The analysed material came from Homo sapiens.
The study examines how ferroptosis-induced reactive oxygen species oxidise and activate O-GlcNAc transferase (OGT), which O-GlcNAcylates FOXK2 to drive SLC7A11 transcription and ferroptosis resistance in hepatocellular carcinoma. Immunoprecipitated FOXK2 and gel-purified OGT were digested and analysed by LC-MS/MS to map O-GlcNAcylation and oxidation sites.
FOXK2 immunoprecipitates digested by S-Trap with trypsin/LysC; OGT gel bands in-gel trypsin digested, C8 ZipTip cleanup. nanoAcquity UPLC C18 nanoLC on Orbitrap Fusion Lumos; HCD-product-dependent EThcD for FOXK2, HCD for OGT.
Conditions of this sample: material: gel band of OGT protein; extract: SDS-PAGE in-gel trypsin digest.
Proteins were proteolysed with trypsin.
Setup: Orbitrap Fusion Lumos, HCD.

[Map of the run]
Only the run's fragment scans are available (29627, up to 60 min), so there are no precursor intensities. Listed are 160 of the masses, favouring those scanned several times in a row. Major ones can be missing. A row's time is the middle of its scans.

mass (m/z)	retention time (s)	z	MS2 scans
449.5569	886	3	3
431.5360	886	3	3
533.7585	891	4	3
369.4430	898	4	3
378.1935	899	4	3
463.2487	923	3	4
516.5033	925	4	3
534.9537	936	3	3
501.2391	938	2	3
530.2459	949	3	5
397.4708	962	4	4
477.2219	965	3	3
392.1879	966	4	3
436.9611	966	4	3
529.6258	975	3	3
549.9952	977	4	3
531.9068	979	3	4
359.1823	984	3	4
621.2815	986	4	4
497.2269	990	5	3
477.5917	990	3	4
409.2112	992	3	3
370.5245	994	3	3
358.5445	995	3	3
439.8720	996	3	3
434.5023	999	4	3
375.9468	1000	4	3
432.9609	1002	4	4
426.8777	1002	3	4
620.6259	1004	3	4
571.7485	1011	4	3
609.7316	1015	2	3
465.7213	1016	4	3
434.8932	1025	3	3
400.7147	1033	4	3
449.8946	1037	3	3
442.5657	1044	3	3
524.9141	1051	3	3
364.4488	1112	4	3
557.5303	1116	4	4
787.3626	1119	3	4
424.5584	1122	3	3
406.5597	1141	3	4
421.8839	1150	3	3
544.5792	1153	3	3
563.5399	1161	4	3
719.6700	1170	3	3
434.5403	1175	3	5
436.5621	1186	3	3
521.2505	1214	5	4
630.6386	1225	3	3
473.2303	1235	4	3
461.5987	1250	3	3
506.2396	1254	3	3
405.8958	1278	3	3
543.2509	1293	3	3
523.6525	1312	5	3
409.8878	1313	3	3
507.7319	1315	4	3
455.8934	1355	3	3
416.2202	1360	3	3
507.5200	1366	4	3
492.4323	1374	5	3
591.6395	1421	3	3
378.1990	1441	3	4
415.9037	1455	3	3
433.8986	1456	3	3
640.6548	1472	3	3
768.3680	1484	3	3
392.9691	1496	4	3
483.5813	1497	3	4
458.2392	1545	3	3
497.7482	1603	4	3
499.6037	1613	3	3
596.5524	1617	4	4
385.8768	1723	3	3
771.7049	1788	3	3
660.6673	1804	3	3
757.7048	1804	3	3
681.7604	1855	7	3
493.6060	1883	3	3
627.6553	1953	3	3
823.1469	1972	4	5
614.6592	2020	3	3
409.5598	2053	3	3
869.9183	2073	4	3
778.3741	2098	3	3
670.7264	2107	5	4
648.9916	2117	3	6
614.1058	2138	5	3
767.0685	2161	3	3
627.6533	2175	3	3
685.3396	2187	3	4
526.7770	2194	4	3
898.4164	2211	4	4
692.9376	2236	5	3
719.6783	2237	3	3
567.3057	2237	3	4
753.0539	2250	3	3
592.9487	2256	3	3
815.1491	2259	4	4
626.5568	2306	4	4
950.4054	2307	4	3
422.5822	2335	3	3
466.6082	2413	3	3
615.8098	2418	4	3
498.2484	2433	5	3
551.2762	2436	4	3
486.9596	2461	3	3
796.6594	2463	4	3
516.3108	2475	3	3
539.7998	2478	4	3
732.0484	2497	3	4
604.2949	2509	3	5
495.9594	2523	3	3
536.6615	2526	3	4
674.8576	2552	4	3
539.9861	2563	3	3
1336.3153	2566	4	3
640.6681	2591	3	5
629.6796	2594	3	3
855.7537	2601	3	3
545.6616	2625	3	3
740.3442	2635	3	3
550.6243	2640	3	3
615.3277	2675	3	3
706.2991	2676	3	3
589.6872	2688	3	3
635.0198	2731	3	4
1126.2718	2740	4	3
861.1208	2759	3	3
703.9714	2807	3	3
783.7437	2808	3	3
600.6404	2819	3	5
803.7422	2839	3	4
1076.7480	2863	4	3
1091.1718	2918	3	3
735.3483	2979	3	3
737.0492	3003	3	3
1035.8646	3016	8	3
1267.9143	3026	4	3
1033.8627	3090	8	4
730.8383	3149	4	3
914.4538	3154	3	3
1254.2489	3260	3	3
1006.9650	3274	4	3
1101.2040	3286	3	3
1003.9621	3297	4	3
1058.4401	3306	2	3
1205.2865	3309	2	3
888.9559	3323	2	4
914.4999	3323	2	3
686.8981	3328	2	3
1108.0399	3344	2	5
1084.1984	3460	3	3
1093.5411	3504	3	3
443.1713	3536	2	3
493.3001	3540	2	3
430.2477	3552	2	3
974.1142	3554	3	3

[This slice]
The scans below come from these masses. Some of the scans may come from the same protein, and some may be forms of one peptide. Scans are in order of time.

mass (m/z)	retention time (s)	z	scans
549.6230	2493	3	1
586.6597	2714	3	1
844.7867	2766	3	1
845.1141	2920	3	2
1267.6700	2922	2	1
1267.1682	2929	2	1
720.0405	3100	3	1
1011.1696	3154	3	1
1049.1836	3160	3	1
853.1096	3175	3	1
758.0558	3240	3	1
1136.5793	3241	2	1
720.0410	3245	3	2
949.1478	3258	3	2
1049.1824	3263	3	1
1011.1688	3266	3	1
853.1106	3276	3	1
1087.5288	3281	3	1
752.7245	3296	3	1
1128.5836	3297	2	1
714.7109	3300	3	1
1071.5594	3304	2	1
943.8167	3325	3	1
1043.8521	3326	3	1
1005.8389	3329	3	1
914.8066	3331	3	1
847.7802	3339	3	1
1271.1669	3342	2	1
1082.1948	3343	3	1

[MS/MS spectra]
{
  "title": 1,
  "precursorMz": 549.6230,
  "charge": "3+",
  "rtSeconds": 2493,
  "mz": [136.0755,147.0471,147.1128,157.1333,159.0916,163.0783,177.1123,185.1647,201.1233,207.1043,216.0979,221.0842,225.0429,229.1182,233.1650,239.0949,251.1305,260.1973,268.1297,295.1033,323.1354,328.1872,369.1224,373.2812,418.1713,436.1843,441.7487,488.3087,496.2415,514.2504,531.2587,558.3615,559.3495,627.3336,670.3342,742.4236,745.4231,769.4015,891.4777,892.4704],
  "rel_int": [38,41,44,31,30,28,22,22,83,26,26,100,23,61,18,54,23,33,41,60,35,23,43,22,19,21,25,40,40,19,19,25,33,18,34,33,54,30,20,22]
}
Explained peaks: y1 at 147.11, y2 at 260.20, y3 at 373.28, y4 at 488.31, y5 at 559.35, y6 at 745.42, b2 at 229.12, b5 at 514.25, b6 at 627.33, b5-18 at 496.24, a2 at 201.12, imm(W) at 159.09
Proposed sequence: IDPSTLQM[+15.9949]WAN[+0.9840]ILK (0.99)

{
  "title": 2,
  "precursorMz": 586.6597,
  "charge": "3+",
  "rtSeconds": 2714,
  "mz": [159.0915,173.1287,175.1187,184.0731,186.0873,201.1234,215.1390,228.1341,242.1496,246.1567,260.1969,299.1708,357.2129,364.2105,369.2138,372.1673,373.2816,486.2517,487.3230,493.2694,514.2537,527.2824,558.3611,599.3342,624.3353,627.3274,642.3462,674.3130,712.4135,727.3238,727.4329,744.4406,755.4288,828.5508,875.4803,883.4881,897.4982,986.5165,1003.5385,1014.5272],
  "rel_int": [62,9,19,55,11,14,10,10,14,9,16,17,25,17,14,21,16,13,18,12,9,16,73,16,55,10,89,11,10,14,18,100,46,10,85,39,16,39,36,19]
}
Explained peaks: y2 at 260.20, y3 at 373.28, y4 at 487.32, y5 at 558.36, y6 at 744.44, y7 at 875.48, y8 at 1003.54, b3 at 357.21, b6 at 642.35, b7 at 755.43, b8 at 883.49, b9 at 1014.53, y6-17(2+) at 364.21, y8-17 at 986.52, b6-18 at 624.34, b7-18(2+) at 369.21, a7 at 727.43, internal AN at 186.09, internal TL at 215.14, internal NI at 228.13, internal LQ at 242.15, internal ANI at 299.17, internal WAN at 372.17, internal PSTLQ at 527.28, imm(W) at 159.09
Proposed sequence: KIDPSTLQMWANILK (0.99)

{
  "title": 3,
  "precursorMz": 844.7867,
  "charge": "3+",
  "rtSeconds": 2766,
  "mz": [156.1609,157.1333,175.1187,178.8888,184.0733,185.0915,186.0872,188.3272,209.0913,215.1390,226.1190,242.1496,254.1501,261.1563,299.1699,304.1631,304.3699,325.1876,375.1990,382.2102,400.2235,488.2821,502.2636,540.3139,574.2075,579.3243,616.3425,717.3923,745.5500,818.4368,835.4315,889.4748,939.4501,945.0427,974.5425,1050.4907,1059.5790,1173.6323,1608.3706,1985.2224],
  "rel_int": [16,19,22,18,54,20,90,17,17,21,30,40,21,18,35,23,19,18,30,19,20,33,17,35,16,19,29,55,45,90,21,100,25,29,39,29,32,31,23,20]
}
Explained peaks: y2 at 261.16, y3 at 375.20, y4 at 488.28, y5 at 616.34, y6 at 717.39, y7 at 818.44, y8 at 889.47, y10 at 1059.58, y11 at 1173.63, b2 at 186.09, b3 at 299.17, b5 at 540.31, internal IT at 215.14, internal QI at 242.15
Proposed sequence: GQIQITINGFSISNGLATTQINNK (0.99)

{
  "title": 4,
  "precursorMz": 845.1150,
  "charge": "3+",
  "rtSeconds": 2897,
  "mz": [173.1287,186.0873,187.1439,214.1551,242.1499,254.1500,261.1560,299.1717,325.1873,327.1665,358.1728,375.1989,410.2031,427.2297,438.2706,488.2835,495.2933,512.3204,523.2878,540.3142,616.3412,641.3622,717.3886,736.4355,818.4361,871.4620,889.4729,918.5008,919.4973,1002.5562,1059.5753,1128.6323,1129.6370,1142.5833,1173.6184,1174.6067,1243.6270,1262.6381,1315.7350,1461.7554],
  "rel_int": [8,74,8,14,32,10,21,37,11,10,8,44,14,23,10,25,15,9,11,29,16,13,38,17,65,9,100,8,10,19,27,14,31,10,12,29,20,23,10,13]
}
Against scan 3, the neutral mass is about 0.98 Da heavier. Recurring here: scan 3's y2, y3, y4, y5, y6, y7, y8 and y10. Shifted by that mass: scan 3's y11 to 1174.61.
Explained peaks: y2 at 261.16, y3 at 375.20, y4 at 488.28, y5 at 616.34, y6 at 717.39, y7 at 818.44, y8 at 889.47, y9 at 1002.56, y10 at 1059.58, y11 at 1174.61, y14 at 1461.76, b2 at 186.09, b3 at 299.17, b4 at 427.23, b5 at 540.31, b6 at 641.36, y3-17 at 358.17, y8-18 at 871.46, y12-18 at 1243.63, b4-17 at 410.20, b5-17 at 523.29, b7-18 at 736.44, b11-17 at 1142.58, a5 at 512.32, internal QI-28 at 214.16, internal QI at 242.15
Proposed sequence: GQIQITINGFSISN[+0.9840]GLATTQINNK (0.60); GQIQITIN[+0.9840]GFSISNGLATTQINNK (0.30)
The site of the modification is ambiguous.

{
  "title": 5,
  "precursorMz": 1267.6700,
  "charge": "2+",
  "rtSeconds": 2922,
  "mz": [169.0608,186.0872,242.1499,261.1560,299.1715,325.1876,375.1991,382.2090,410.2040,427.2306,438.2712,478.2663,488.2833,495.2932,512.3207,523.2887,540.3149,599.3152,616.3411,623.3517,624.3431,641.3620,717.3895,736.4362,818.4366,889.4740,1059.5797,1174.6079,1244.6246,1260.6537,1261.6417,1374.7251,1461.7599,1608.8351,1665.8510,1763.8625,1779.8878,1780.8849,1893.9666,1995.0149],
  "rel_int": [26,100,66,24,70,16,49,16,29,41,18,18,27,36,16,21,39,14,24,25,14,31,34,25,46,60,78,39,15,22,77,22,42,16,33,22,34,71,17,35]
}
Explained peaks: y2 at 261.16, y3 at 375.20, y4 at 488.28, y5 at 616.34, y6 at 717.39, y7 at 818.44, y8 at 889.47, y10 at 1059.58, y11 at 1174.61, y12 at 1261.64, y13 at 1374.73, y14 at 1461.76, y15 at 1608.84, y16 at 1665.85, y17 at 1779.89, b2 at 186.09, b3 at 299.17, b4 at 427.23, b5 at 540.31, b6 at 641.36, y5-17 at 599.32, b2-17 at 169.06, b4-17 at 410.20, b5-17 at 523.29, b6-18 at 623.35, b7-18 at 736.44, a5 at 512.32, internal QI at 242.15, y17 isotope at 1780.88
Proposed sequence: GQIQITINGFSISN[+0.9840]GLATTQINNK picked at isotope +1 (0.90)

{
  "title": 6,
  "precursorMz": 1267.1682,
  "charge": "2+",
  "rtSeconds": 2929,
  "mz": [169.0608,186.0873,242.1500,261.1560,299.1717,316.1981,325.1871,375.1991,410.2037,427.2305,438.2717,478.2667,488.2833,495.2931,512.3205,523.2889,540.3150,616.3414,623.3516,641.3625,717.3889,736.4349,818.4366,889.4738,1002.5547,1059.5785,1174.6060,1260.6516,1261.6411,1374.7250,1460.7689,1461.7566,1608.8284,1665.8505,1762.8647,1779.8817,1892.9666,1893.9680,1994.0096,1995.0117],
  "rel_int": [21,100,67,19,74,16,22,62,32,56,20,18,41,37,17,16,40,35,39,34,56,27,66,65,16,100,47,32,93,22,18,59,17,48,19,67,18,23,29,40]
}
Relative to scan 3, this peptide measures about 0.98 Da heavier. The peaks in common include scan 3's y2, y3, y4, y5, y6, y7, y8 and y10. Moved by the same mass: scan 3's y11 to 1174.61.
Explained peaks: y2 at 261.16, y3 at 375.20, y4 at 488.28, y5 at 616.34, y6 at 717.39, y7 at 818.44, y8 at 889.47, y9 at 1002.55, y10 at 1059.58, y11 at 1174.61, y12 at 1261.64, y13 at 1374.73, y14 at 1461.76, y15 at 1608.83, y16 at 1665.85, y17 at 1779.88, y18 at 1892.97, y19 at 1994.01, b2 at 186.09, b3 at 299.17, b4 at 427.23, b5 at 540.32, b6 at 641.36, y17-17 at 1762.86, b2-17 at 169.06, b4-17 at 410.20, b5-17 at 523.29, b6-18 at 623.35, b7-18 at 736.43, a5 at 512.32, internal QI at 242.15, y18 isotope at 1893.97, y19 isotope at 1995.01
Proposed sequence: GQIQITINGFSISN[+0.9840]GLATTQINNK (0.99)

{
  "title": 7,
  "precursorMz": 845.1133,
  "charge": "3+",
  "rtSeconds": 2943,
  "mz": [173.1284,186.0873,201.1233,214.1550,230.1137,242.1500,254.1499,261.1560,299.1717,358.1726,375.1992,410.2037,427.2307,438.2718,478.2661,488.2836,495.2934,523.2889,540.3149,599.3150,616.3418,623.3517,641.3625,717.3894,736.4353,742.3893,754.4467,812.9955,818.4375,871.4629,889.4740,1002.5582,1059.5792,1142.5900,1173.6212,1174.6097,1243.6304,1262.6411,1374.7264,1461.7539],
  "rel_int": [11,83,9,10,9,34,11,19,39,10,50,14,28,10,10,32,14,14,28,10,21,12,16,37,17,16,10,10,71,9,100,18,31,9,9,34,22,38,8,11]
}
The same neutral mass as scan 6, at another charge and at about the same time. Recurring here: that scan's y6, y7, y8, y9, y10, y11, y13 and y14.
Explained peaks: y2 at 261.16, y3 at 375.20, y4 at 488.28, y5 at 616.34, y6 at 717.39, y7 at 818.44, y8 at 889.47, y9 at 1002.56, y10 at 1059.58, y11 at 1174.61, y13 at 1374.73, y14 at 1461.75, b2 at 186.09, b3 at 299.17, b4 at 427.23, b5 at 540.31, b6 at 641.36, b7 at 754.45, y3-17 at 358.17, y5-17 at 599.32, y8-18 at 871.46, y12-18 at 1243.63, b4-17 at 410.20, b5-17 at 523.29, b6-18 at 623.35, b7-18 at 736.44, b11-17 at 1142.59, internal SI-28 at 173.13, internal SI at 201.12, internal QI-28 at 214.16, internal TQ at 230.11, internal QI at 242.15
Proposed sequence: GQIQITINGFSISN[+0.9840]GLATTQINNK (0.90); GQIQITIN[+0.9840]GFSISNGLATTQINNK (0.05)
The site of the modification is ambiguous.

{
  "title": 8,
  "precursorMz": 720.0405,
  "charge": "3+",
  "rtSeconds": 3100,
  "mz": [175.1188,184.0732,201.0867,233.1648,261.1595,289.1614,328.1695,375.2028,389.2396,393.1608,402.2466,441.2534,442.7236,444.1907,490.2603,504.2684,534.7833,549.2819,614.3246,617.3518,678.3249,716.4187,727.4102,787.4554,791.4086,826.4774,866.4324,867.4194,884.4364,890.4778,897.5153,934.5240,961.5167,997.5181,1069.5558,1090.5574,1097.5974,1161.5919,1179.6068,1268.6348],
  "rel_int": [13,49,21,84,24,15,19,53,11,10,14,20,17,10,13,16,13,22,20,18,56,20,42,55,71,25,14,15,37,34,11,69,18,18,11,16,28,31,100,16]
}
Explained peaks: y1 at 175.12, y2 at 289.16, y3 at 402.25, y4 at 549.28, y5 at 678.32, y6 at 791.41, y7 at 890.48, y8 at 961.52, y9 at 1090.56, y10 at 1161.59, b3 at 328.17, b4 at 441.25, b8 at 884.44, b9 at 997.52, b12 at 1268.63, y5-64 at 614.32, y6-64 at 727.41, y7-64 at 826.48, y8-64 at 897.52, y10-64 at 1097.60, b8-18 at 866.43, b8-17 at 867.42, internal AE at 201.09, internal PMNT at 444.19
Proposed sequence: MPVIPMNTIAEAVIEM[+15.9949]INR (0.99)

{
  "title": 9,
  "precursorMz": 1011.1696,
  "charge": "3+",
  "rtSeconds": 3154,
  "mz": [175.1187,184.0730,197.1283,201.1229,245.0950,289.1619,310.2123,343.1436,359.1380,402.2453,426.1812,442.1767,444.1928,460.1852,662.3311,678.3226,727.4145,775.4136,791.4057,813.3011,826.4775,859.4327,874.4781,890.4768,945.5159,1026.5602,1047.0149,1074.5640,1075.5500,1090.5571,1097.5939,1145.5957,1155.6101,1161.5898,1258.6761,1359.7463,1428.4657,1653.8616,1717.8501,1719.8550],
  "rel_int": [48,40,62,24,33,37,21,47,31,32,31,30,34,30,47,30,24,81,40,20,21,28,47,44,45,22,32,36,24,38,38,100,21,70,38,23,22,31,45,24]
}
Compared with scan 8, this peptide measures about 873.39 Da heavier. Shared peaks include scan 8's y1, y2 and y3.
Explained peaks: y1 at 175.12, y2 at 289.16, y3 at 402.25, y5 at 662.33, y6 at 775.41, y7 at 874.48, y8 at 945.52, y9 at 1074.56, y10 at 1145.60, y11 at 1258.68, y12 at 1359.75, y15 at 1717.85, y15(2+) at 859.43, y15-64 at 1653.86, internal PV at 197.13, internal PM[+15.9949] at 245.10, internal PVI at 310.21, internal NMP at 343.14, internal PM[+15.9949]N at 359.14, internal PM[+15.9949]NT at 460.19
Proposed sequence: ADSSNTALNMPVIPM[+15.9949]NTIAEAVIEMINR (0.90)

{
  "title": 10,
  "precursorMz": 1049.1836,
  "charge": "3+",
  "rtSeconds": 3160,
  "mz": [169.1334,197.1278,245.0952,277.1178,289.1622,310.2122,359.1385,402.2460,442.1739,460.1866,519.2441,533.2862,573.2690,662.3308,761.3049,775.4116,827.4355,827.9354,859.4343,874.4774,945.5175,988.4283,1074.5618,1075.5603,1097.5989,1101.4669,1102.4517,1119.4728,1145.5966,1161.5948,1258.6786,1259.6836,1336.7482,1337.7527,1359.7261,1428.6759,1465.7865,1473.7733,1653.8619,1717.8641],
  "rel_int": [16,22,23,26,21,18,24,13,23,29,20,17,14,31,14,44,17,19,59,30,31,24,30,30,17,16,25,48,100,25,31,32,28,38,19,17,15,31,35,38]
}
Compared with scan 9, this peptide measures about 114.04 Da heavier. Recurring here: scan 9's y7, y8, y9, y10, y11, y12, y15 and y15(2+).
Explained peaks: y2 at 289.16, y3 at 402.25, y4 at 533.29, y5 at 662.33, y6 at 775.41, y7 at 874.48, y8 at 945.52, y9 at 1074.56, y10 at 1145.60, y11 at 1258.68, y12 at 1359.73, y13 at 1473.77, y15 at 1717.86, y15(2+) at 859.43, b8 at 761.30, b10 at 988.43, b11 at 1119.47, b14 at 1428.68, y15-64 at 1653.86, y15-64(2+) at 827.44, b11-18 at 1101.47, b11-17 at 1102.45, internal PV-28 at 169.13, internal PV at 197.13, internal PM[+15.9949] at 245.10, internal PVI at 310.21, internal PM[+15.9949]N at 359.14, internal PM[+15.9949]NT at 460.19, internal PM[+15.9949]NTI at 573.27, y15-64(2+) isotope at 827.94, y9 isotope at 1075.56, y11 isotope at 1259.68
Proposed sequence: NADSSNTALNMPVIPM[+15.9949]NTIAEAVIEMINR (0.98)

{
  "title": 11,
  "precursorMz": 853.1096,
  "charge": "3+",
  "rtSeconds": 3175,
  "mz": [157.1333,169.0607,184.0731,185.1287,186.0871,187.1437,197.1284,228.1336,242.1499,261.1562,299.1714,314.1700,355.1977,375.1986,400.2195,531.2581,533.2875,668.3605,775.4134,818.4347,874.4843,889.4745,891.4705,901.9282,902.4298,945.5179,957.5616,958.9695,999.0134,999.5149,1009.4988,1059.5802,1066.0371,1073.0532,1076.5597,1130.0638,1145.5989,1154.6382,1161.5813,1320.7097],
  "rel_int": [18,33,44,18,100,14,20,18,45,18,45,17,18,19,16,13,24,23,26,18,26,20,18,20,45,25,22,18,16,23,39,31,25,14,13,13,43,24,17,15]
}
Compared with scan 9, the neutral mass is about 474.18 Da lighter. Shared peaks include scan 9's y6, y7, y8 and y10.
Explained peaks: y4 at 533.29, y6 at 775.41, y7 at 874.48, y8 at 945.52, y10 at 1145.60, b4 at 400.22, b5 at 531.26
Proposed sequence: TALNMPVIPM[+15.9949]NTIAEAVIEMINR (0.85)

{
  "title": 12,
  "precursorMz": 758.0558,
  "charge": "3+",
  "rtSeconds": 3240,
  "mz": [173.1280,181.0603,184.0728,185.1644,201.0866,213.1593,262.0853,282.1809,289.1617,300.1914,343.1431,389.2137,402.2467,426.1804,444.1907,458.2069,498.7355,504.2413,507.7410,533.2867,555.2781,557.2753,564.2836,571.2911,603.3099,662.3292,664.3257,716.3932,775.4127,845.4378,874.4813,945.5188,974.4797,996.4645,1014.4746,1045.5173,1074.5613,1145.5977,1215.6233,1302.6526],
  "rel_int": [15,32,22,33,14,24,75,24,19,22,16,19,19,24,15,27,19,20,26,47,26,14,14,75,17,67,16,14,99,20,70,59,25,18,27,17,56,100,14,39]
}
Against scan 11, this peptide measures about 285.16 Da lighter. Shared peaks include that scan's y4, y6, y7, y8 and y10.
Explained peaks: y2 at 289.16, y3 at 402.25, y4 at 533.29, y5 at 662.33, y6 at 775.41, y7 at 874.48, y8 at 945.52, y9 at 1074.56, y10 at 1145.60, b2 at 262.09, b4 at 458.21, b5 at 571.29, b9 at 1014.47, b9-18 at 996.46, internal VI-28 at 185.16, internal AE at 201.09, internal VI at 213.16, internal PMN at 343.14, internal PMNT at 444.19, internal PMNTI at 557.28
Proposed sequence: NM[+15.9949]PVIPMNTIAEAVIEMINR (0.99)

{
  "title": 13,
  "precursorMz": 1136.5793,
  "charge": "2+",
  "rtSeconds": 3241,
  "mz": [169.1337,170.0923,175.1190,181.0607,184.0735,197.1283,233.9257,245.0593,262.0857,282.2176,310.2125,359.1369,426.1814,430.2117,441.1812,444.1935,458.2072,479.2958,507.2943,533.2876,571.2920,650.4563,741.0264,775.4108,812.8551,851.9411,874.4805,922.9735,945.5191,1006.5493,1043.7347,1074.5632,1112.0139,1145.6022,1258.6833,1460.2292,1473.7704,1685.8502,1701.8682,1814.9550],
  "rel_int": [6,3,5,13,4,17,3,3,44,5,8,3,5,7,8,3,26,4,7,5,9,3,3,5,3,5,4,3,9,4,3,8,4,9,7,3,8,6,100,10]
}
The same neutral mass as scan 12, in a different charge state and at about the same time. The peaks in common include that scan's b4, b5, y4, y6, y7, y8, y9 and y10.
Explained peaks: y1 at 175.12, y4 at 533.29, y6 at 775.41, y7 at 874.48, y8 at 945.52, y9 at 1074.56, y10 at 1145.60, y11 at 1258.68, y13 at 1473.77, y15 at 1701.87, y16 at 1814.96, b2 at 262.09, b3 at 359.14, b4 at 458.21, b5 at 571.29, b2-17 at 245.06, b4-17 at 441.18, b5-64 at 507.29, a4 at 430.21, internal PV-28 at 169.13, internal PV at 197.13, internal PVI at 310.21, internal PMNT at 444.19
Proposed sequence: NM[+15.9949]PVIPMNTIAEAVIEMINR (0.99)

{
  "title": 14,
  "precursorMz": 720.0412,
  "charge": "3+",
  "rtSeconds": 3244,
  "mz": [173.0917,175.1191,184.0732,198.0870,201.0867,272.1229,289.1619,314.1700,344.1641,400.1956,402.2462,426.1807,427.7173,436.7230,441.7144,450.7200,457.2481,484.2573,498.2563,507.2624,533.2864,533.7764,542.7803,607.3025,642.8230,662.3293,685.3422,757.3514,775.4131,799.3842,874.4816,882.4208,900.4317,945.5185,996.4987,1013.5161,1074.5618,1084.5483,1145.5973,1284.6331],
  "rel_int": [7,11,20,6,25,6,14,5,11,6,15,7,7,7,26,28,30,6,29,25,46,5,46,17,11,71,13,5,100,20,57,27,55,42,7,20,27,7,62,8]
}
The same precursor as scan 8, but 2 min later. A modification may sit on another residue here, which would move the fragments between the two sites. Recurring here: that scan's y1, y2 and y3.
Explained peaks: y1 at 175.12, y2 at 289.16, y3 at 402.25, y4 at 533.29, y5 at 662.33, y6 at 775.41, y7 at 874.48, y8 at 945.52, y9 at 1074.56, y10 at 1145.60, b3 at 344.16, b4 at 457.25, b6 at 685.34, b7 at 799.38, b8 at 900.43, b9 at 1013.52, b10 at 1084.55, b12 at 1284.63, b8-18 at 882.42, b9-17 at 996.50, internal AE-28 at 173.09, internal AE at 201.09, internal AEA at 272.12, internal IAE at 314.17
Proposed sequence: M[+15.9949]PVIPMNTIAEAVIEMINR (0.95)

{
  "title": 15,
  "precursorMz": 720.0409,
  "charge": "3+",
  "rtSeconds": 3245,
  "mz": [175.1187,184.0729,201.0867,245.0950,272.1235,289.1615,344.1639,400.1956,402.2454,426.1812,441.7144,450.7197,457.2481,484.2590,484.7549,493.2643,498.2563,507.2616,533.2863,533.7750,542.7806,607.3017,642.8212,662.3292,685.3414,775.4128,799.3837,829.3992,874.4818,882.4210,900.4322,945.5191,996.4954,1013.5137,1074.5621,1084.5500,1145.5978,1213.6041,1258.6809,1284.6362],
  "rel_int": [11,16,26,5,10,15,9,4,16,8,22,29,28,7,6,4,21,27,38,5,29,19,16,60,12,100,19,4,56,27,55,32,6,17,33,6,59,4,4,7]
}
The same precursor as scan 14 and at about the same time. Shared peaks include that scan's y3, y4, y5, y6, y7, y8, y9 and y10.
Explained peaks: y1 at 175.12, y2 at 289.16, y3 at 402.25, y4 at 533.29, y5 at 662.33, y6 at 775.41, y7 at 874.48, y8 at 945.52, y9 at 1074.56, y10 at 1145.60, y11 at 1258.68, b2 at 245.10, b3 at 344.16, b4 at 457.25, b6 at 685.34, b7 at 799.38, b8 at 900.43, b9 at 1013.51, b10 at 1084.55, b11 at 1213.60, b12 at 1284.64, b8-18 at 882.42, b9-17 at 996.50, internal AE at 201.09, internal AEA at 272.12
Proposed sequence: M[+15.9949]PVIPMNTIAEAVIEMINR (0.90); PM[+15.9949]VIPMNTIAEAVIEMINR (0.10)
The peaks leave doubt about the order of one residue pair.

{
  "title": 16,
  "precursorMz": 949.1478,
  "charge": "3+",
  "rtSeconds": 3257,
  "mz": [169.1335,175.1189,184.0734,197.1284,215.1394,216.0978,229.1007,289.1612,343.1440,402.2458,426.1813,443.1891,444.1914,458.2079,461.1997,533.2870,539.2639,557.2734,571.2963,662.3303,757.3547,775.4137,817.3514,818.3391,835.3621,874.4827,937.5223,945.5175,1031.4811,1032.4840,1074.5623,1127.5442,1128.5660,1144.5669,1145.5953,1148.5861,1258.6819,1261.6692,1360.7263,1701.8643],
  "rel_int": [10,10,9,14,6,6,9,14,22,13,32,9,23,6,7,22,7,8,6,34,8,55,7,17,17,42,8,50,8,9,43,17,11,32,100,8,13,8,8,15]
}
Relative to scan 9, this peptide measures about 186.07 Da lighter. The peaks in common include scan 9's y3, y5, y6, y7, y8, y9, y10 and y11.
Explained peaks: y1 at 175.12, y2 at 289.16, y3 at 402.25, y4 at 533.29, y5 at 662.33, y6 at 775.41, y7 at 874.48, y8 at 945.52, y9 at 1074.56, y10 at 1145.60, y11 at 1258.68, y15 at 1701.86, b5 at 461.20, b8 at 835.36, b10 at 1031.48, b11 at 1144.57, y10-17 at 1128.57, b5-18 at 443.19, b8-18 at 817.35, b8-17 at 818.34, b11-17 at 1127.54, internal PV-28 at 169.13, internal PV at 197.13, internal TI at 215.14, internal NT at 216.10, internal PM at 229.10, internal PMN at 343.14, internal PMNT at 444.19, internal NM[+15.9949]PV at 458.21, internal PMNTI at 557.27, b10 isotope at 1032.48
Proposed sequence: SSNTALNM[+15.9949]PVIPMNTIAEAVIEMINR (0.99)

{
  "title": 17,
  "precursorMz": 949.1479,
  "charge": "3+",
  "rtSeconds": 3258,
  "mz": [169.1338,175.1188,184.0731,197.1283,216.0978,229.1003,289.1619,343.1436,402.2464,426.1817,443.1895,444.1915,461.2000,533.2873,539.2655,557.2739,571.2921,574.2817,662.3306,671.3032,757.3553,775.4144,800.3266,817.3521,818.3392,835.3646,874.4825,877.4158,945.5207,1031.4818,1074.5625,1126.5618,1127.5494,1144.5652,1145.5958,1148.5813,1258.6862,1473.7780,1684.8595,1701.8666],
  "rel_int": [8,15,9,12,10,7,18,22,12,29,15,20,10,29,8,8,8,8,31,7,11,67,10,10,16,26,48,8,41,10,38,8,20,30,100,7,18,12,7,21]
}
The same precursor as scan 16 and at about the same time. Recurring here: scan 16's y5, y6, y7, y8, y9, y10, y11 and y15.
Explained peaks: y1 at 175.12, y2 at 289.16, y3 at 402.25, y4 at 533.29, y5 at 662.33, y6 at 775.41, y7 at 874.48, y8 at 945.52, y9 at 1074.56, y10 at 1145.60, y11 at 1258.69, y13 at 1473.78, y15 at 1701.87, b5 at 461.20, b6 at 574.28, b8 at 835.36, b10 at 1031.48, b11 at 1144.57, b5-18 at 443.19, b7-17 at 671.30, b8-18 at 817.35, b8-17 at 818.34, b11-18 at 1126.56, b11-17 at 1127.55, internal PV-28 at 169.13, internal PV at 197.13, internal NT at 216.10, internal PM at 229.10, internal PMN at 343.14, internal PMNT at 444.19, internal PMNTI at 557.27
Proposed sequence: SSNTALNM[+15.9949]PVIPMNTIAEAVIEMINR (0.99)

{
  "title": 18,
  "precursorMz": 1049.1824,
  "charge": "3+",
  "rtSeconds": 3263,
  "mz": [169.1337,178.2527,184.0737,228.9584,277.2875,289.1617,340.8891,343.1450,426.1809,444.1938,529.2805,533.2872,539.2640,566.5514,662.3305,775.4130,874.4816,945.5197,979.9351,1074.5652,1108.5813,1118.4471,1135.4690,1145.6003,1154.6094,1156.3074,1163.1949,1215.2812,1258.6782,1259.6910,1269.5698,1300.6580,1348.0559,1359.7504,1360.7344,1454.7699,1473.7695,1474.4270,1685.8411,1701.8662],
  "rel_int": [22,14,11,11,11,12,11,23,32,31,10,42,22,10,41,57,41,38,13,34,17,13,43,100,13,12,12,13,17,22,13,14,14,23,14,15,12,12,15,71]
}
The same precursor as scan 10, but 2 min later. A modification may sit on another residue here, which would move the fragments between the two sites. Shared peaks include scan 10's y5, y6, y7, y8, y9, y10, y11 and y13.
Explained peaks: y2 at 289.16, y4 at 533.29, y5 at 662.33, y6 at 775.41, y7 at 874.48, y8 at 945.52, y9 at 1074.57, y10 at 1145.60, y11 at 1258.68, y13 at 1473.77, y15 at 1701.87, b11 at 1135.47, b11-17 at 1118.45, internal PMN at 343.15, internal PMNT at 444.19, y11 isotope at 1259.69
Proposed sequence: NADSSNTALNM[+15.9949]PVIPMNTIAEAVIEMINR (0.90)

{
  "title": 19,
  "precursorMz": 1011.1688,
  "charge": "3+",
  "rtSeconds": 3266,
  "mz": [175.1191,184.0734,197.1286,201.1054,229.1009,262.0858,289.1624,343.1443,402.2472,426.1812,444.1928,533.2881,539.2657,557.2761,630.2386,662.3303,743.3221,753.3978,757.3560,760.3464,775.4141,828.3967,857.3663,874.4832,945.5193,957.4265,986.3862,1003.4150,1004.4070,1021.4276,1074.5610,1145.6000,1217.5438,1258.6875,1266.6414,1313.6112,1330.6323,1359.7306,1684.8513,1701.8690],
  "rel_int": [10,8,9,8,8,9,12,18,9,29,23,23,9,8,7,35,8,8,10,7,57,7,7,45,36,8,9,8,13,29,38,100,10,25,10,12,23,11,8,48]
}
The same precursor as scan 9, but 2 min later. A modification may sit on another residue here, which would move the fragments between the two sites. Recurring here: that scan's y5, y6, y7, y8, y9, y10, y11 and y12.
Explained peaks: y1 at 175.12, y2 at 289.16, y3 at 402.25, y4 at 533.29, y5 at 662.33, y6 at 775.41, y7 at 874.48, y8 at 945.52, y9 at 1074.56, y10 at 1145.60, y11 at 1258.69, y12 at 1359.73, y15 at 1701.87, b8 at 760.35, b10 at 1021.43, b12 at 1217.54, b13 at 1330.63, y15-17 at 1684.85, b7-17 at 630.24, b8-17 at 743.32, b9-17 at 857.37, b10-64 at 957.43, b10-18 at 1003.42, b10-17 at 1004.41, b13-64 at 1266.64, b13-17 at 1313.61, internal PV at 197.13, internal PM-28 at 201.11, internal PM at 229.10, internal NM[+15.9949] at 262.09, internal PMN at 343.14, internal PMNT at 444.19, internal PMNTI at 557.28
Proposed sequence: ADSSNTALNM[+15.9949]PVIPMNTIAEAVIEMINR (0.99)

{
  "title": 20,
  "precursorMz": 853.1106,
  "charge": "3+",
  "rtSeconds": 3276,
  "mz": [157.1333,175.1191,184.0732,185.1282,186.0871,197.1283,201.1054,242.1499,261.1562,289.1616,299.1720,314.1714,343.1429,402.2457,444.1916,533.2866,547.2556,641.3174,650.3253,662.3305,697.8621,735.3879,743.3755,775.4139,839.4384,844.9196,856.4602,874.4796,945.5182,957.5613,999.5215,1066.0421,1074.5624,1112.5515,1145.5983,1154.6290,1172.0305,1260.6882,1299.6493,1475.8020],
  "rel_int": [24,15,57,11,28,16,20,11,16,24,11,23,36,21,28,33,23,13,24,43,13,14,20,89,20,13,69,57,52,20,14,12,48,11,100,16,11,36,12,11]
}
Same precursor as scan 11, but 2 min later. A modification may sit on another residue here, which would move the fragments between the two sites. Recurring here: scan 11's y4, y6, y7, y8 and y10.
Explained peaks: y1 at 175.12, y2 at 289.16, y3 at 402.25, y4 at 533.29, y5 at 662.33, y6 at 775.41, y7 at 874.48, y8 at 945.52, y9 at 1074.56, y10 at 1145.60, b5 at 547.26, b7 at 743.38, b8 at 856.46, b12 at 1299.65, b8-17 at 839.44, internal AL-28 at 157.13, internal AL at 185.13, internal PV at 197.13, internal ALN at 299.17, internal IAE at 314.17, internal PMN at 343.14, internal PMNT at 444.19
Proposed sequence: TALNM[+15.9949]PVIPMNTIAEAVIEMINR (0.99)

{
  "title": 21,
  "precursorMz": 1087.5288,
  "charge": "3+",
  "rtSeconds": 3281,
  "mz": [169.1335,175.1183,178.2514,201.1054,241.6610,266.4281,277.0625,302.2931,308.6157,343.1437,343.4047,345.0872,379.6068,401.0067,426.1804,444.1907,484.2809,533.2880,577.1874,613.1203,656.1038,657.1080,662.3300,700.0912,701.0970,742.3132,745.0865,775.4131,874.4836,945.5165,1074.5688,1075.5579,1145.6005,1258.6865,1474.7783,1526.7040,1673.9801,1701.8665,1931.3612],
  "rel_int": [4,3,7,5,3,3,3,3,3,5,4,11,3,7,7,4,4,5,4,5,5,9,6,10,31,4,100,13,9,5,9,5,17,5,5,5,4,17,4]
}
Against scan 10, the neutral mass is about 115.04 Da heavier. The peaks in common include that scan's y4, y5, y6, y7, y8, y9, y10 and y11.
Explained peaks: y1 at 175.12, y4 at 533.29, y5 at 662.33, y6 at 775.41, y7 at 874.48, y8 at 945.52, y9 at 1074.57, y10 at 1145.60, y11 at 1258.69, y15 at 1701.87, internal PMN at 343.14, internal PMNT at 444.19
Proposed sequence: DNADSSNTALNM[+15.9949]PVIPMNTIAEAVIEMINR (0.90)

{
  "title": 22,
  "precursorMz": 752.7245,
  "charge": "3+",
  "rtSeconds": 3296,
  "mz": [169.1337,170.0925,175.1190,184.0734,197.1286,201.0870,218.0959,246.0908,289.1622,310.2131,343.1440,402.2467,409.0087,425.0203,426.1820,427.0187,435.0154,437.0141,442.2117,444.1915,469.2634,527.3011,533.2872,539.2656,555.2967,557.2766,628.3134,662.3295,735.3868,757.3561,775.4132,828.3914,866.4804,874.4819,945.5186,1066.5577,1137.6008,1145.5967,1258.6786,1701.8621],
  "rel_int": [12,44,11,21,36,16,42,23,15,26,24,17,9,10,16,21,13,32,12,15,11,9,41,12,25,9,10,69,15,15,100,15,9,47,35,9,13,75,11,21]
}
Against scan 13, the neutral mass is about 15.99 Da lighter. The peaks in common include that scan's y1, y4, y6, y7, y8, y10, y11 and y15. Shifted by that mass: that scan's b2 to 246.09, b3 to 343.14, b4 to 442.21, b5 to 555.30.
Explained peaks: y1 at 175.12, y2 at 289.16, y3 at 402.25, y4 at 533.29, y5 at 662.33, y6 at 775.41, y7 at 874.48, y8 at 945.52, y10 at 1145.60, y11 at 1258.68, y15 at 1701.86, b2 at 246.09, b3 at 343.14, b4 at 442.21, b5 at 555.30, a2 at 218.10, a5 at 527.30, internal PV-28 at 169.13, internal PV at 197.13, internal AE at 201.09, internal PVI at 310.21, internal PMNT at 444.19, internal PMNTI at 557.28, internal PMNTIA at 628.31
Proposed sequence: NMPVIPMNTIAEAVIEMINR (0.99)

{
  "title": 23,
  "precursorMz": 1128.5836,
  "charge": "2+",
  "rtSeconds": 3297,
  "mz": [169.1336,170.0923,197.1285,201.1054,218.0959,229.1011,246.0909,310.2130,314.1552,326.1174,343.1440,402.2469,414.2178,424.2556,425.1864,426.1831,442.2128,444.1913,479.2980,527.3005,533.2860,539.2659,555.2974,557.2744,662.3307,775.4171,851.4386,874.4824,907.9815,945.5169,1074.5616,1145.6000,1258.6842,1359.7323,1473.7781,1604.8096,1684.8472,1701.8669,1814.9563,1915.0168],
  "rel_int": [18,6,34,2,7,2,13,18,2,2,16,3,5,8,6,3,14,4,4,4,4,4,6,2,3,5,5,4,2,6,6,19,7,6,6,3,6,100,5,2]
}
Same neutral mass as scan 22, in a different charge state and at about the same time. Recurring here: that scan's y4, y5, y6, y7, y8, y10, y11 and y15.
Explained peaks: y3 at 402.25, y4 at 533.29, y5 at 662.33, y6 at 775.42, y7 at 874.48, y8 at 945.52, y9 at 1074.56, y10 at 1145.60, y11 at 1258.68, y12 at 1359.73, y13 at 1473.78, y14 at 1604.81, y15 at 1701.87, y15(2+) at 851.44, y16 at 1814.96, y16(2+) at 907.98, b2 at 246.09, b3 at 343.14, b4 at 442.21, b5 at 555.30, y15-17 at 1684.85, b3-17 at 326.12, b4-17 at 425.19, a2 at 218.10, a4 at 414.22, a5 at 527.30, internal PV-28 at 169.13, internal PV at 197.13, internal MP-28 at 201.11, internal MP at 229.10, internal PVI at 310.21, internal PMNT at 444.19, internal PMNTI at 557.27
Proposed sequence: NMPVIPMNTIAEAVIEMINR (0.99)

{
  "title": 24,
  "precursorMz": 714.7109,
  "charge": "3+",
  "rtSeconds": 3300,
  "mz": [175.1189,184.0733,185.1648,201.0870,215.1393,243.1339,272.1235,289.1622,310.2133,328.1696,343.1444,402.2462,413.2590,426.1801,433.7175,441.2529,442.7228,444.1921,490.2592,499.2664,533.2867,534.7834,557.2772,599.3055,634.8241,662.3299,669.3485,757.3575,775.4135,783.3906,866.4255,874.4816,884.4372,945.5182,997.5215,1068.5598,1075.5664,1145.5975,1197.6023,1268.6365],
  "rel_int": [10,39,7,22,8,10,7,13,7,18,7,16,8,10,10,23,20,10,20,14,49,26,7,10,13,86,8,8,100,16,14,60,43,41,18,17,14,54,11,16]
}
Relative to scan 8, this peptide measures about 15.99 Da lighter. Recurring here: that scan's b3, b4, b8, b9, b12, y1, y2 and y3. Moved by the same mass: scan 8's y4 to 533.29, y5 to 662.33, y6 to 775.41, y7 to 874.48, y8 to 945.52.
Explained peaks: y1 at 175.12, y2 at 289.16, y3 at 402.25, y4 at 533.29, y5 at 662.33, y6 at 775.41, y7 at 874.48, y8 at 945.52, y10 at 1145.60, b3 at 328.17, b4 at 441.25, b6 at 669.35, b7 at 783.39, b8 at 884.44, b9 at 997.52, b10 at 1068.56, b11 at 1197.60, b12 at 1268.64, b8-18 at 866.43, a4 at 413.26, internal AE at 201.09, internal TI at 215.14, internal IE at 243.13, internal AEA at 272.12, internal PVI at 310.21, internal PMN at 343.14, internal PMNT at 444.19, internal PMNTI at 557.28
Proposed sequence: MPVIPMNTIAEAVIEMINR (0.75); PMVIPMNTIAEAVIEMINR (0.25)
The peaks leave doubt about the order of one residue pair.

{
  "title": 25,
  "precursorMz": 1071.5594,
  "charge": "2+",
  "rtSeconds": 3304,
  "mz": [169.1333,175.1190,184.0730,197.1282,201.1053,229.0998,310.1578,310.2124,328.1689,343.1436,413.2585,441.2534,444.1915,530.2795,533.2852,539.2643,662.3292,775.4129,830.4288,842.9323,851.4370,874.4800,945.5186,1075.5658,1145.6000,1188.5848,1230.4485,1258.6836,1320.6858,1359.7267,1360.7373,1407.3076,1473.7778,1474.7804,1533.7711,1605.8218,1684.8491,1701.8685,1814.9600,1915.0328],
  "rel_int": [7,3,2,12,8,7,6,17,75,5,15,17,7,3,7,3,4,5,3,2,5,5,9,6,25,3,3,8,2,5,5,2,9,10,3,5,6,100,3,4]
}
Against scan 8, the neutral mass is about 16.00 Da lighter. Recurring here: that scan's b3, b4 and y1. Shifted by that mass: scan 8's y4 to 533.29, y5 to 662.33, y6 to 775.41, y7 to 874.48, y8 to 945.52.
Explained peaks: y1 at 175.12, y4 at 533.29, y5 at 662.33, y6 at 775.41, y7 at 874.48, y8 at 945.52, y10 at 1145.60, y11 at 1258.68, y12 at 1359.73, y13 at 1473.78, y15 at 1701.87, y15(2+) at 851.44, y16 at 1814.96, b2 at 229.10, b3 at 328.17, b4 at 441.25, y15-17 at 1684.85, b3-18 at 310.16, a2 at 201.11, a4 at 413.26, internal PV-28 at 169.13, internal PV at 197.13, internal PVI at 310.21, internal PMN at 343.14, internal PMNT at 444.19, y12 isotope at 1360.74, y13 isotope at 1474.78
Proposed sequence: MPVIPMNTIAEAVIEMINR (0.99)

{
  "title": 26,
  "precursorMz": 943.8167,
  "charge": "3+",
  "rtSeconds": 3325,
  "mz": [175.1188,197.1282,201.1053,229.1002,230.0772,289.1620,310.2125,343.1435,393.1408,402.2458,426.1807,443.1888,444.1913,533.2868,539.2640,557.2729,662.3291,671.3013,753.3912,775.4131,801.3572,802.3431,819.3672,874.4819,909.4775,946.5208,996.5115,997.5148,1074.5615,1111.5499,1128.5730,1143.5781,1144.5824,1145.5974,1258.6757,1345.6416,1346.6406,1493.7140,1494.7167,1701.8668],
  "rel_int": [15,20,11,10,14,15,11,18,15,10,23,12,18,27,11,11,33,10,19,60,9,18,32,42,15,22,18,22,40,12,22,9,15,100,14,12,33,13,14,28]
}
Compared with scan 16, this peptide measures about 15.99 Da lighter. The peaks in common include scan 16's y4, y5, y6, y7, y9, y10, y11 and y15. Shifted by that mass: that scan's b8 to 819.37, b11 to 1128.57.
Explained peaks: y1 at 175.12, y2 at 289.16, y3 at 402.25, y4 at 533.29, y5 at 662.33, y6 at 775.41, y7 at 874.48, y9 at 1074.56, y10 at 1145.60, y11 at 1258.68, y15 at 1701.87, b8 at 819.37, b11 at 1128.57, b5-18 at 443.19, b7-17 at 671.30, b8-18 at 801.36, b8-17 at 802.34, b11-17 at 1111.55, internal PV at 197.13, internal MP-28 at 201.11, internal MP at 229.10, internal PVI at 310.21, internal NMP at 343.14, internal PMNT at 444.19, internal PMNTI at 557.27
Proposed sequence: SSNTALNMPVIPMNTIAEAVIEMINR (0.90)

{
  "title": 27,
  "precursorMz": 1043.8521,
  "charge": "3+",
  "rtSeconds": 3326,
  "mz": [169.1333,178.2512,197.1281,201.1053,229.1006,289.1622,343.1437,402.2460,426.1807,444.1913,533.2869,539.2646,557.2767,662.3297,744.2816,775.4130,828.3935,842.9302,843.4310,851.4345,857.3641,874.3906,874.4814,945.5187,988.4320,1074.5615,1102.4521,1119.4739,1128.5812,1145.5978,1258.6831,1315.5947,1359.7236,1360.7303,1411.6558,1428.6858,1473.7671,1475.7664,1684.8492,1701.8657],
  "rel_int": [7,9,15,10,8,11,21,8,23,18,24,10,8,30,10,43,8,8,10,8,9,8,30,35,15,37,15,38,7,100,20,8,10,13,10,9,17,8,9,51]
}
Compared with scan 18, this peptide measures about 15.99 Da lighter. Shared peaks include scan 18's y6, y7, y8, y9, y10, y11, y13 and y15. Moved by the same mass: that scan's b11 to 1119.47.
Explained peaks: y2 at 289.16, y3 at 402.25, y4 at 533.29, y5 at 662.33, y6 at 775.41, y7 at 874.48, y8 at 945.52, y9 at 1074.56, y10 at 1145.60, y11 at 1258.68, y12 at 1359.72, y13 at 1473.77, y15 at 1701.87, y15(2+) at 851.43, y20(2+) at 1128.58, b9 at 874.39, b10 at 988.43, b11 at 1119.47, b13 at 1315.59, b14 at 1428.69, y15-17 at 1684.85, y15-17(2+) at 842.93, b8-17 at 744.28, b9-17 at 857.36, b11-17 at 1102.45, b14-17 at 1411.66, internal PV-28 at 169.13, internal PV at 197.13, internal MP-28 at 201.11, internal MP at 229.10, internal NMP at 343.14, internal PMNT at 444.19, internal PMNTI at 557.28, y15-17(2+) isotope at 843.43, y12 isotope at 1360.73
Proposed sequence: NADSSNTALNMPVIPMNTIAEAVIEMINR (0.99)

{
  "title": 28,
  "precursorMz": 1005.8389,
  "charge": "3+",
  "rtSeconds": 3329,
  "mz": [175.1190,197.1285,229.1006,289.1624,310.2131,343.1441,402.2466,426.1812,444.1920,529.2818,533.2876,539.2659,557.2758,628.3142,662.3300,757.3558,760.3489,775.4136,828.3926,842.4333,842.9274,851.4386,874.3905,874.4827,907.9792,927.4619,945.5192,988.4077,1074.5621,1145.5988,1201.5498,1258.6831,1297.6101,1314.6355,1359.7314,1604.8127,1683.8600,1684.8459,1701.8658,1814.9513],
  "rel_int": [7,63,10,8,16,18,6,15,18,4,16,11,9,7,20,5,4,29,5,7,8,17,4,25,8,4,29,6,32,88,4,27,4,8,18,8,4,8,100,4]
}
Relative to scan 19, the neutral mass is about 15.99 Da lighter. Shared peaks include that scan's y6, y7, y8, y9, y10, y11, y12 and y15. Shifted by that mass: that scan's b12 to 1201.55, b13 to 1314.64.
Explained peaks: y1 at 175.12, y2 at 289.16, y3 at 402.25, y4 at 533.29, y5 at 662.33, y6 at 775.41, y7 at 874.48, y8 at 945.52, y9 at 1074.56, y10 at 1145.60, y11 at 1258.68, y12 at 1359.73, y14 at 1604.81, y15 at 1701.87, y15(2+) at 851.44, y16 at 1814.95, y16(2+) at 907.98, b8 at 760.35, b9 at 874.39, b12 at 1201.55, b13 at 1314.64, y15-18 at 1683.86, y15-17 at 1684.85, y15-18(2+) at 842.43, y15-17(2+) at 842.93, b10-17 at 988.41, b13-17 at 1297.61, internal PV at 197.13, internal MP at 229.10, internal PVI at 310.21, internal NMP at 343.14, internal PMNT at 444.19, internal PMNTI at 557.28, internal PMNTIA at 628.31
Proposed sequence: ADSSNTALNMPVIPMNTIAEAVIEMINR (0.99)

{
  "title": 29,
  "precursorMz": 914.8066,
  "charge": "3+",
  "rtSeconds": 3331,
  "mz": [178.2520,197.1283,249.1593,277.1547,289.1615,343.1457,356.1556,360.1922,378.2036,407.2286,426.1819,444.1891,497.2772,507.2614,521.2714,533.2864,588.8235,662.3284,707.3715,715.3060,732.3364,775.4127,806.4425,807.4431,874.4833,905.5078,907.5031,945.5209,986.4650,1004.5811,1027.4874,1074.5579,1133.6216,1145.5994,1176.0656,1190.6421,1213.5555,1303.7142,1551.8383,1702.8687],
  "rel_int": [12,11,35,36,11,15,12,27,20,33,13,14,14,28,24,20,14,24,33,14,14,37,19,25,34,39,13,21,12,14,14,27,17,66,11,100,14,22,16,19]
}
Relative to scan 26, this peptide measures about 87.03 Da lighter. Recurring here: scan 26's y2, y4, y5, y6, y7, y9 and y10. Moved by the same mass: that scan's b8 to 732.34 (b7 here).
Explained peaks: y2 at 289.16, y4 at 533.29, y5 at 662.33, y6 at 775.41, y7 at 874.48, y8 at 945.52, y9 at 1074.56, y10 at 1145.60, b7 at 732.34, b4-18 at 356.16, b7-17 at 715.31, internal NMP at 343.15, internal PMNT at 444.19
Proposed sequence: SNTALNMPVIPMNTIAEAVIEMINR (0.90)

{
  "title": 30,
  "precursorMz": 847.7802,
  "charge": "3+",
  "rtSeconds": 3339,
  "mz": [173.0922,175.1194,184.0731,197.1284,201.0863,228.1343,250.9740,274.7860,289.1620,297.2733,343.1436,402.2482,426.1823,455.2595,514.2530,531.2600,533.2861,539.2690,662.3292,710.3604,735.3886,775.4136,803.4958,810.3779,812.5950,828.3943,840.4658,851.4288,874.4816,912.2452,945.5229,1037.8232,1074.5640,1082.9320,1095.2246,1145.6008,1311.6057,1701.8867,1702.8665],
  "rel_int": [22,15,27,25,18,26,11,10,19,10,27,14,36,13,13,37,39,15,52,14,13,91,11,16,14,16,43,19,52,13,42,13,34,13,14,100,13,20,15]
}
Against scan 11, this peptide measures about 15.99 Da lighter. Recurring here: scan 11's b5, y4, y6, y7, y8 and y10.
Explained peaks: y1 at 175.12, y2 at 289.16, y3 at 402.25, y4 at 533.29, y5 at 662.33, y6 at 775.41, y7 at 874.48, y8 at 945.52, y9 at 1074.56, y10 at 1145.60, b2 at 173.09, b5 at 531.26, b8 at 840.47, b7-17 at 710.36, internal PV at 197.13, internal AE at 201.09, internal LN at 228.13, internal NMP at 343.14
Proposed sequence: TALNMPVIPMNTIAEAVIEMINR (0.99)

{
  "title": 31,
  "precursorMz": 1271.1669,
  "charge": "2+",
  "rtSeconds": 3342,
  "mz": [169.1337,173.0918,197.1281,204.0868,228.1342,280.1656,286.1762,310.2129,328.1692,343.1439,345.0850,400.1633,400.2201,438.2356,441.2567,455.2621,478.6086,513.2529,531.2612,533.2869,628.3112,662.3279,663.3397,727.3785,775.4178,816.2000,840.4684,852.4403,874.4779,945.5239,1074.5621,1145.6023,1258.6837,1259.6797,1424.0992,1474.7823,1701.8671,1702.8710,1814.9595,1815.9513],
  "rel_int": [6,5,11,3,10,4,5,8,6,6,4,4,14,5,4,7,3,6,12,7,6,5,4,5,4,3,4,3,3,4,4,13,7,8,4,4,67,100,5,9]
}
The same neutral mass as scan 30, at another charge and at about the same time. Shared peaks include scan 30's b8, y4, y5, y6, y7, y8, y9 and y10.
Explained peaks: y4 at 533.29, y5 at 662.33, y6 at 775.42, y7 at 874.48, y8 at 945.52, y9 at 1074.56, y10 at 1145.60, y11 at 1258.68, y15 at 1701.87, y16 at 1814.96, b2 at 173.09, b3 at 286.18, b4 at 400.22, b5 at 531.26, b6 at 628.31, b7 at 727.38, b8 at 840.47, b5-18 at 513.25, internal PV-28 at 169.13, internal PV at 197.13, internal LN at 228.13, internal PVI at 310.21, internal MPV at 328.17, internal NMP at 343.14, internal MPVI at 441.26, y11 isotope at 1259.68, y15 isotope at 1702.87, y16 isotope at 1815.95
Proposed sequence: TALNMPVIPMNTIAEAVIEMINR (0.99)

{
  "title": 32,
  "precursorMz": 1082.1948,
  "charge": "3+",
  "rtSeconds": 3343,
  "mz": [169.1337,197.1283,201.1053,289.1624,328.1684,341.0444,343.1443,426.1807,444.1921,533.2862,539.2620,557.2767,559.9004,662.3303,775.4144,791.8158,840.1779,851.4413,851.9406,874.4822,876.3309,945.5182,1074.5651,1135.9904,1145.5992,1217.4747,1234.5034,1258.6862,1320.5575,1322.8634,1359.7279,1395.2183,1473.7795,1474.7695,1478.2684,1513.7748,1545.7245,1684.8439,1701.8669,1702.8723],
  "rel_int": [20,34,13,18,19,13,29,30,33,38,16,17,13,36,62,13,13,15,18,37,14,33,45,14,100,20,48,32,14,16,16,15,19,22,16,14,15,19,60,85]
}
Compared with scan 21, the neutral mass is about 16.00 Da lighter. The peaks in common include that scan's y5, y6, y7, y8, y9, y10, y11 and y15.
Explained peaks: y2 at 289.16, y4 at 533.29, y5 at 662.33, y6 at 775.41, y7 at 874.48, y8 at 945.52, y9 at 1074.57, y10 at 1145.60, y11 at 1258.69, y12 at 1359.73, y13 at 1473.78, y15 at 1701.87, y15(2+) at 851.44, b9 at 876.33, b12 at 1234.50, y15-17 at 1684.84, b12-17 at 1217.47, internal PV-28 at 169.13, internal PV at 197.13, internal MPV at 328.17, internal NMP at 343.14, internal PMNT at 444.19, internal PMNTI at 557.28, y15(2+) isotope at 851.94, y15 isotope at 1702.87
Proposed sequence: DNADSSNTALNMPVIPMNTIAEAVIEMINR (0.90)

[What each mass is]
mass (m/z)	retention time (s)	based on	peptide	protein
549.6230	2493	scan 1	IDPSTLQM[+15.9949]WAN[+0.9840]ILK	OGT
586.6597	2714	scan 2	KIDPSTLQMWANILK	OGT
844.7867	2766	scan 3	GQIQITINGFSISNGLATTQINNK	OGT
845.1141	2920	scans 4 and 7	GQIQITINGFSISN[+0.9840]GLATTQINNK (site uncertain)	OGT
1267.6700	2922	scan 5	GQIQITINGFSISN[+0.9840]GLATTQINNK picked at isotope +1	OGT
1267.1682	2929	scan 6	GQIQITINGFSISN[+0.9840]GLATTQINNK	OGT
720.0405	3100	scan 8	MPVIPMNTIAEAVIEM[+15.9949]INR	OGT
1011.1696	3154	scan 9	ADSSNTALNMPVIPM[+15.9949]NTIAEAVIEMINR	OGT
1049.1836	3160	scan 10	NADSSNTALNMPVIPM[+15.9949]NTIAEAVIEMINR	OGT
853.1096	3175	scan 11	TALNMPVIPM[+15.9949]NTIAEAVIEMINR	OGT
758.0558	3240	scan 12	NM[+15.9949]PVIPMNTIAEAVIEMINR	OGT
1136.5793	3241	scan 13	NM[+15.9949]PVIPMNTIAEAVIEMINR	OGT
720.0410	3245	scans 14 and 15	M[+15.9949]PVIPMNTIAEAVIEMINR	OGT
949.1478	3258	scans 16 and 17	SSNTALNM[+15.9949]PVIPMNTIAEAVIEMINR	OGT
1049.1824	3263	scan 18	NADSSNTALNM[+15.9949]PVIPMNTIAEAVIEMINR	OGT
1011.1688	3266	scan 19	ADSSNTALNM[+15.9949]PVIPMNTIAEAVIEMINR	OGT
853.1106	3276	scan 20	TALNM[+15.9949]PVIPMNTIAEAVIEMINR	OGT
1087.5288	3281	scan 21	DNADSSNTALNM[+15.9949]PVIPMNTIAEAVIEMINR	OGT
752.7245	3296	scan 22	NMPVIPMNTIAEAVIEMINR	OGT
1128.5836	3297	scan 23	NMPVIPMNTIAEAVIEMINR	OGT
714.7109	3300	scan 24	MPVIPMNTIAEAVIEMINR (uncertain)	OGT, if the peptide is right
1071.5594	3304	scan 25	MPVIPMNTIAEAVIEMINR	OGT
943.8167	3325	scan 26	SSNTALNMPVIPMNTIAEAVIEMINR	OGT
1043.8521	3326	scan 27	NADSSNTALNMPVIPMNTIAEAVIEMINR	OGT
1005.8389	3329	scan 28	ADSSNTALNMPVIPMNTIAEAVIEMINR	OGT
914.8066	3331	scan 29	SNTALNMPVIPMNTIAEAVIEMINR	OGT
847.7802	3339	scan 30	TALNMPVIPMNTIAEAVIEMINR	OGT
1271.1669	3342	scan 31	TALNMPVIPMNTIAEAVIEMINR	OGT
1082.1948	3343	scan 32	DNADSSNTALNMPVIPMNTIAEAVIEMINR	OGT

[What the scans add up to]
- Scans 1, 2, 3, 4, 5, 6, 7, 8, 9, 10, 11, 12, 13, 14, 15, 16, 17, 18, 19, 20, 21, 22, 23, 25, 26, 27, 28, 29, 30, 31 and 32: 11 peptides of UDP-N-acetylglucosamine--peptide N-acetylglucosaminyltransferase 110 kDa subunit (OGT, O15294). These scans cover residues 763-816 and 852-866 of its 1046 residues. Scan 24 may belong here too.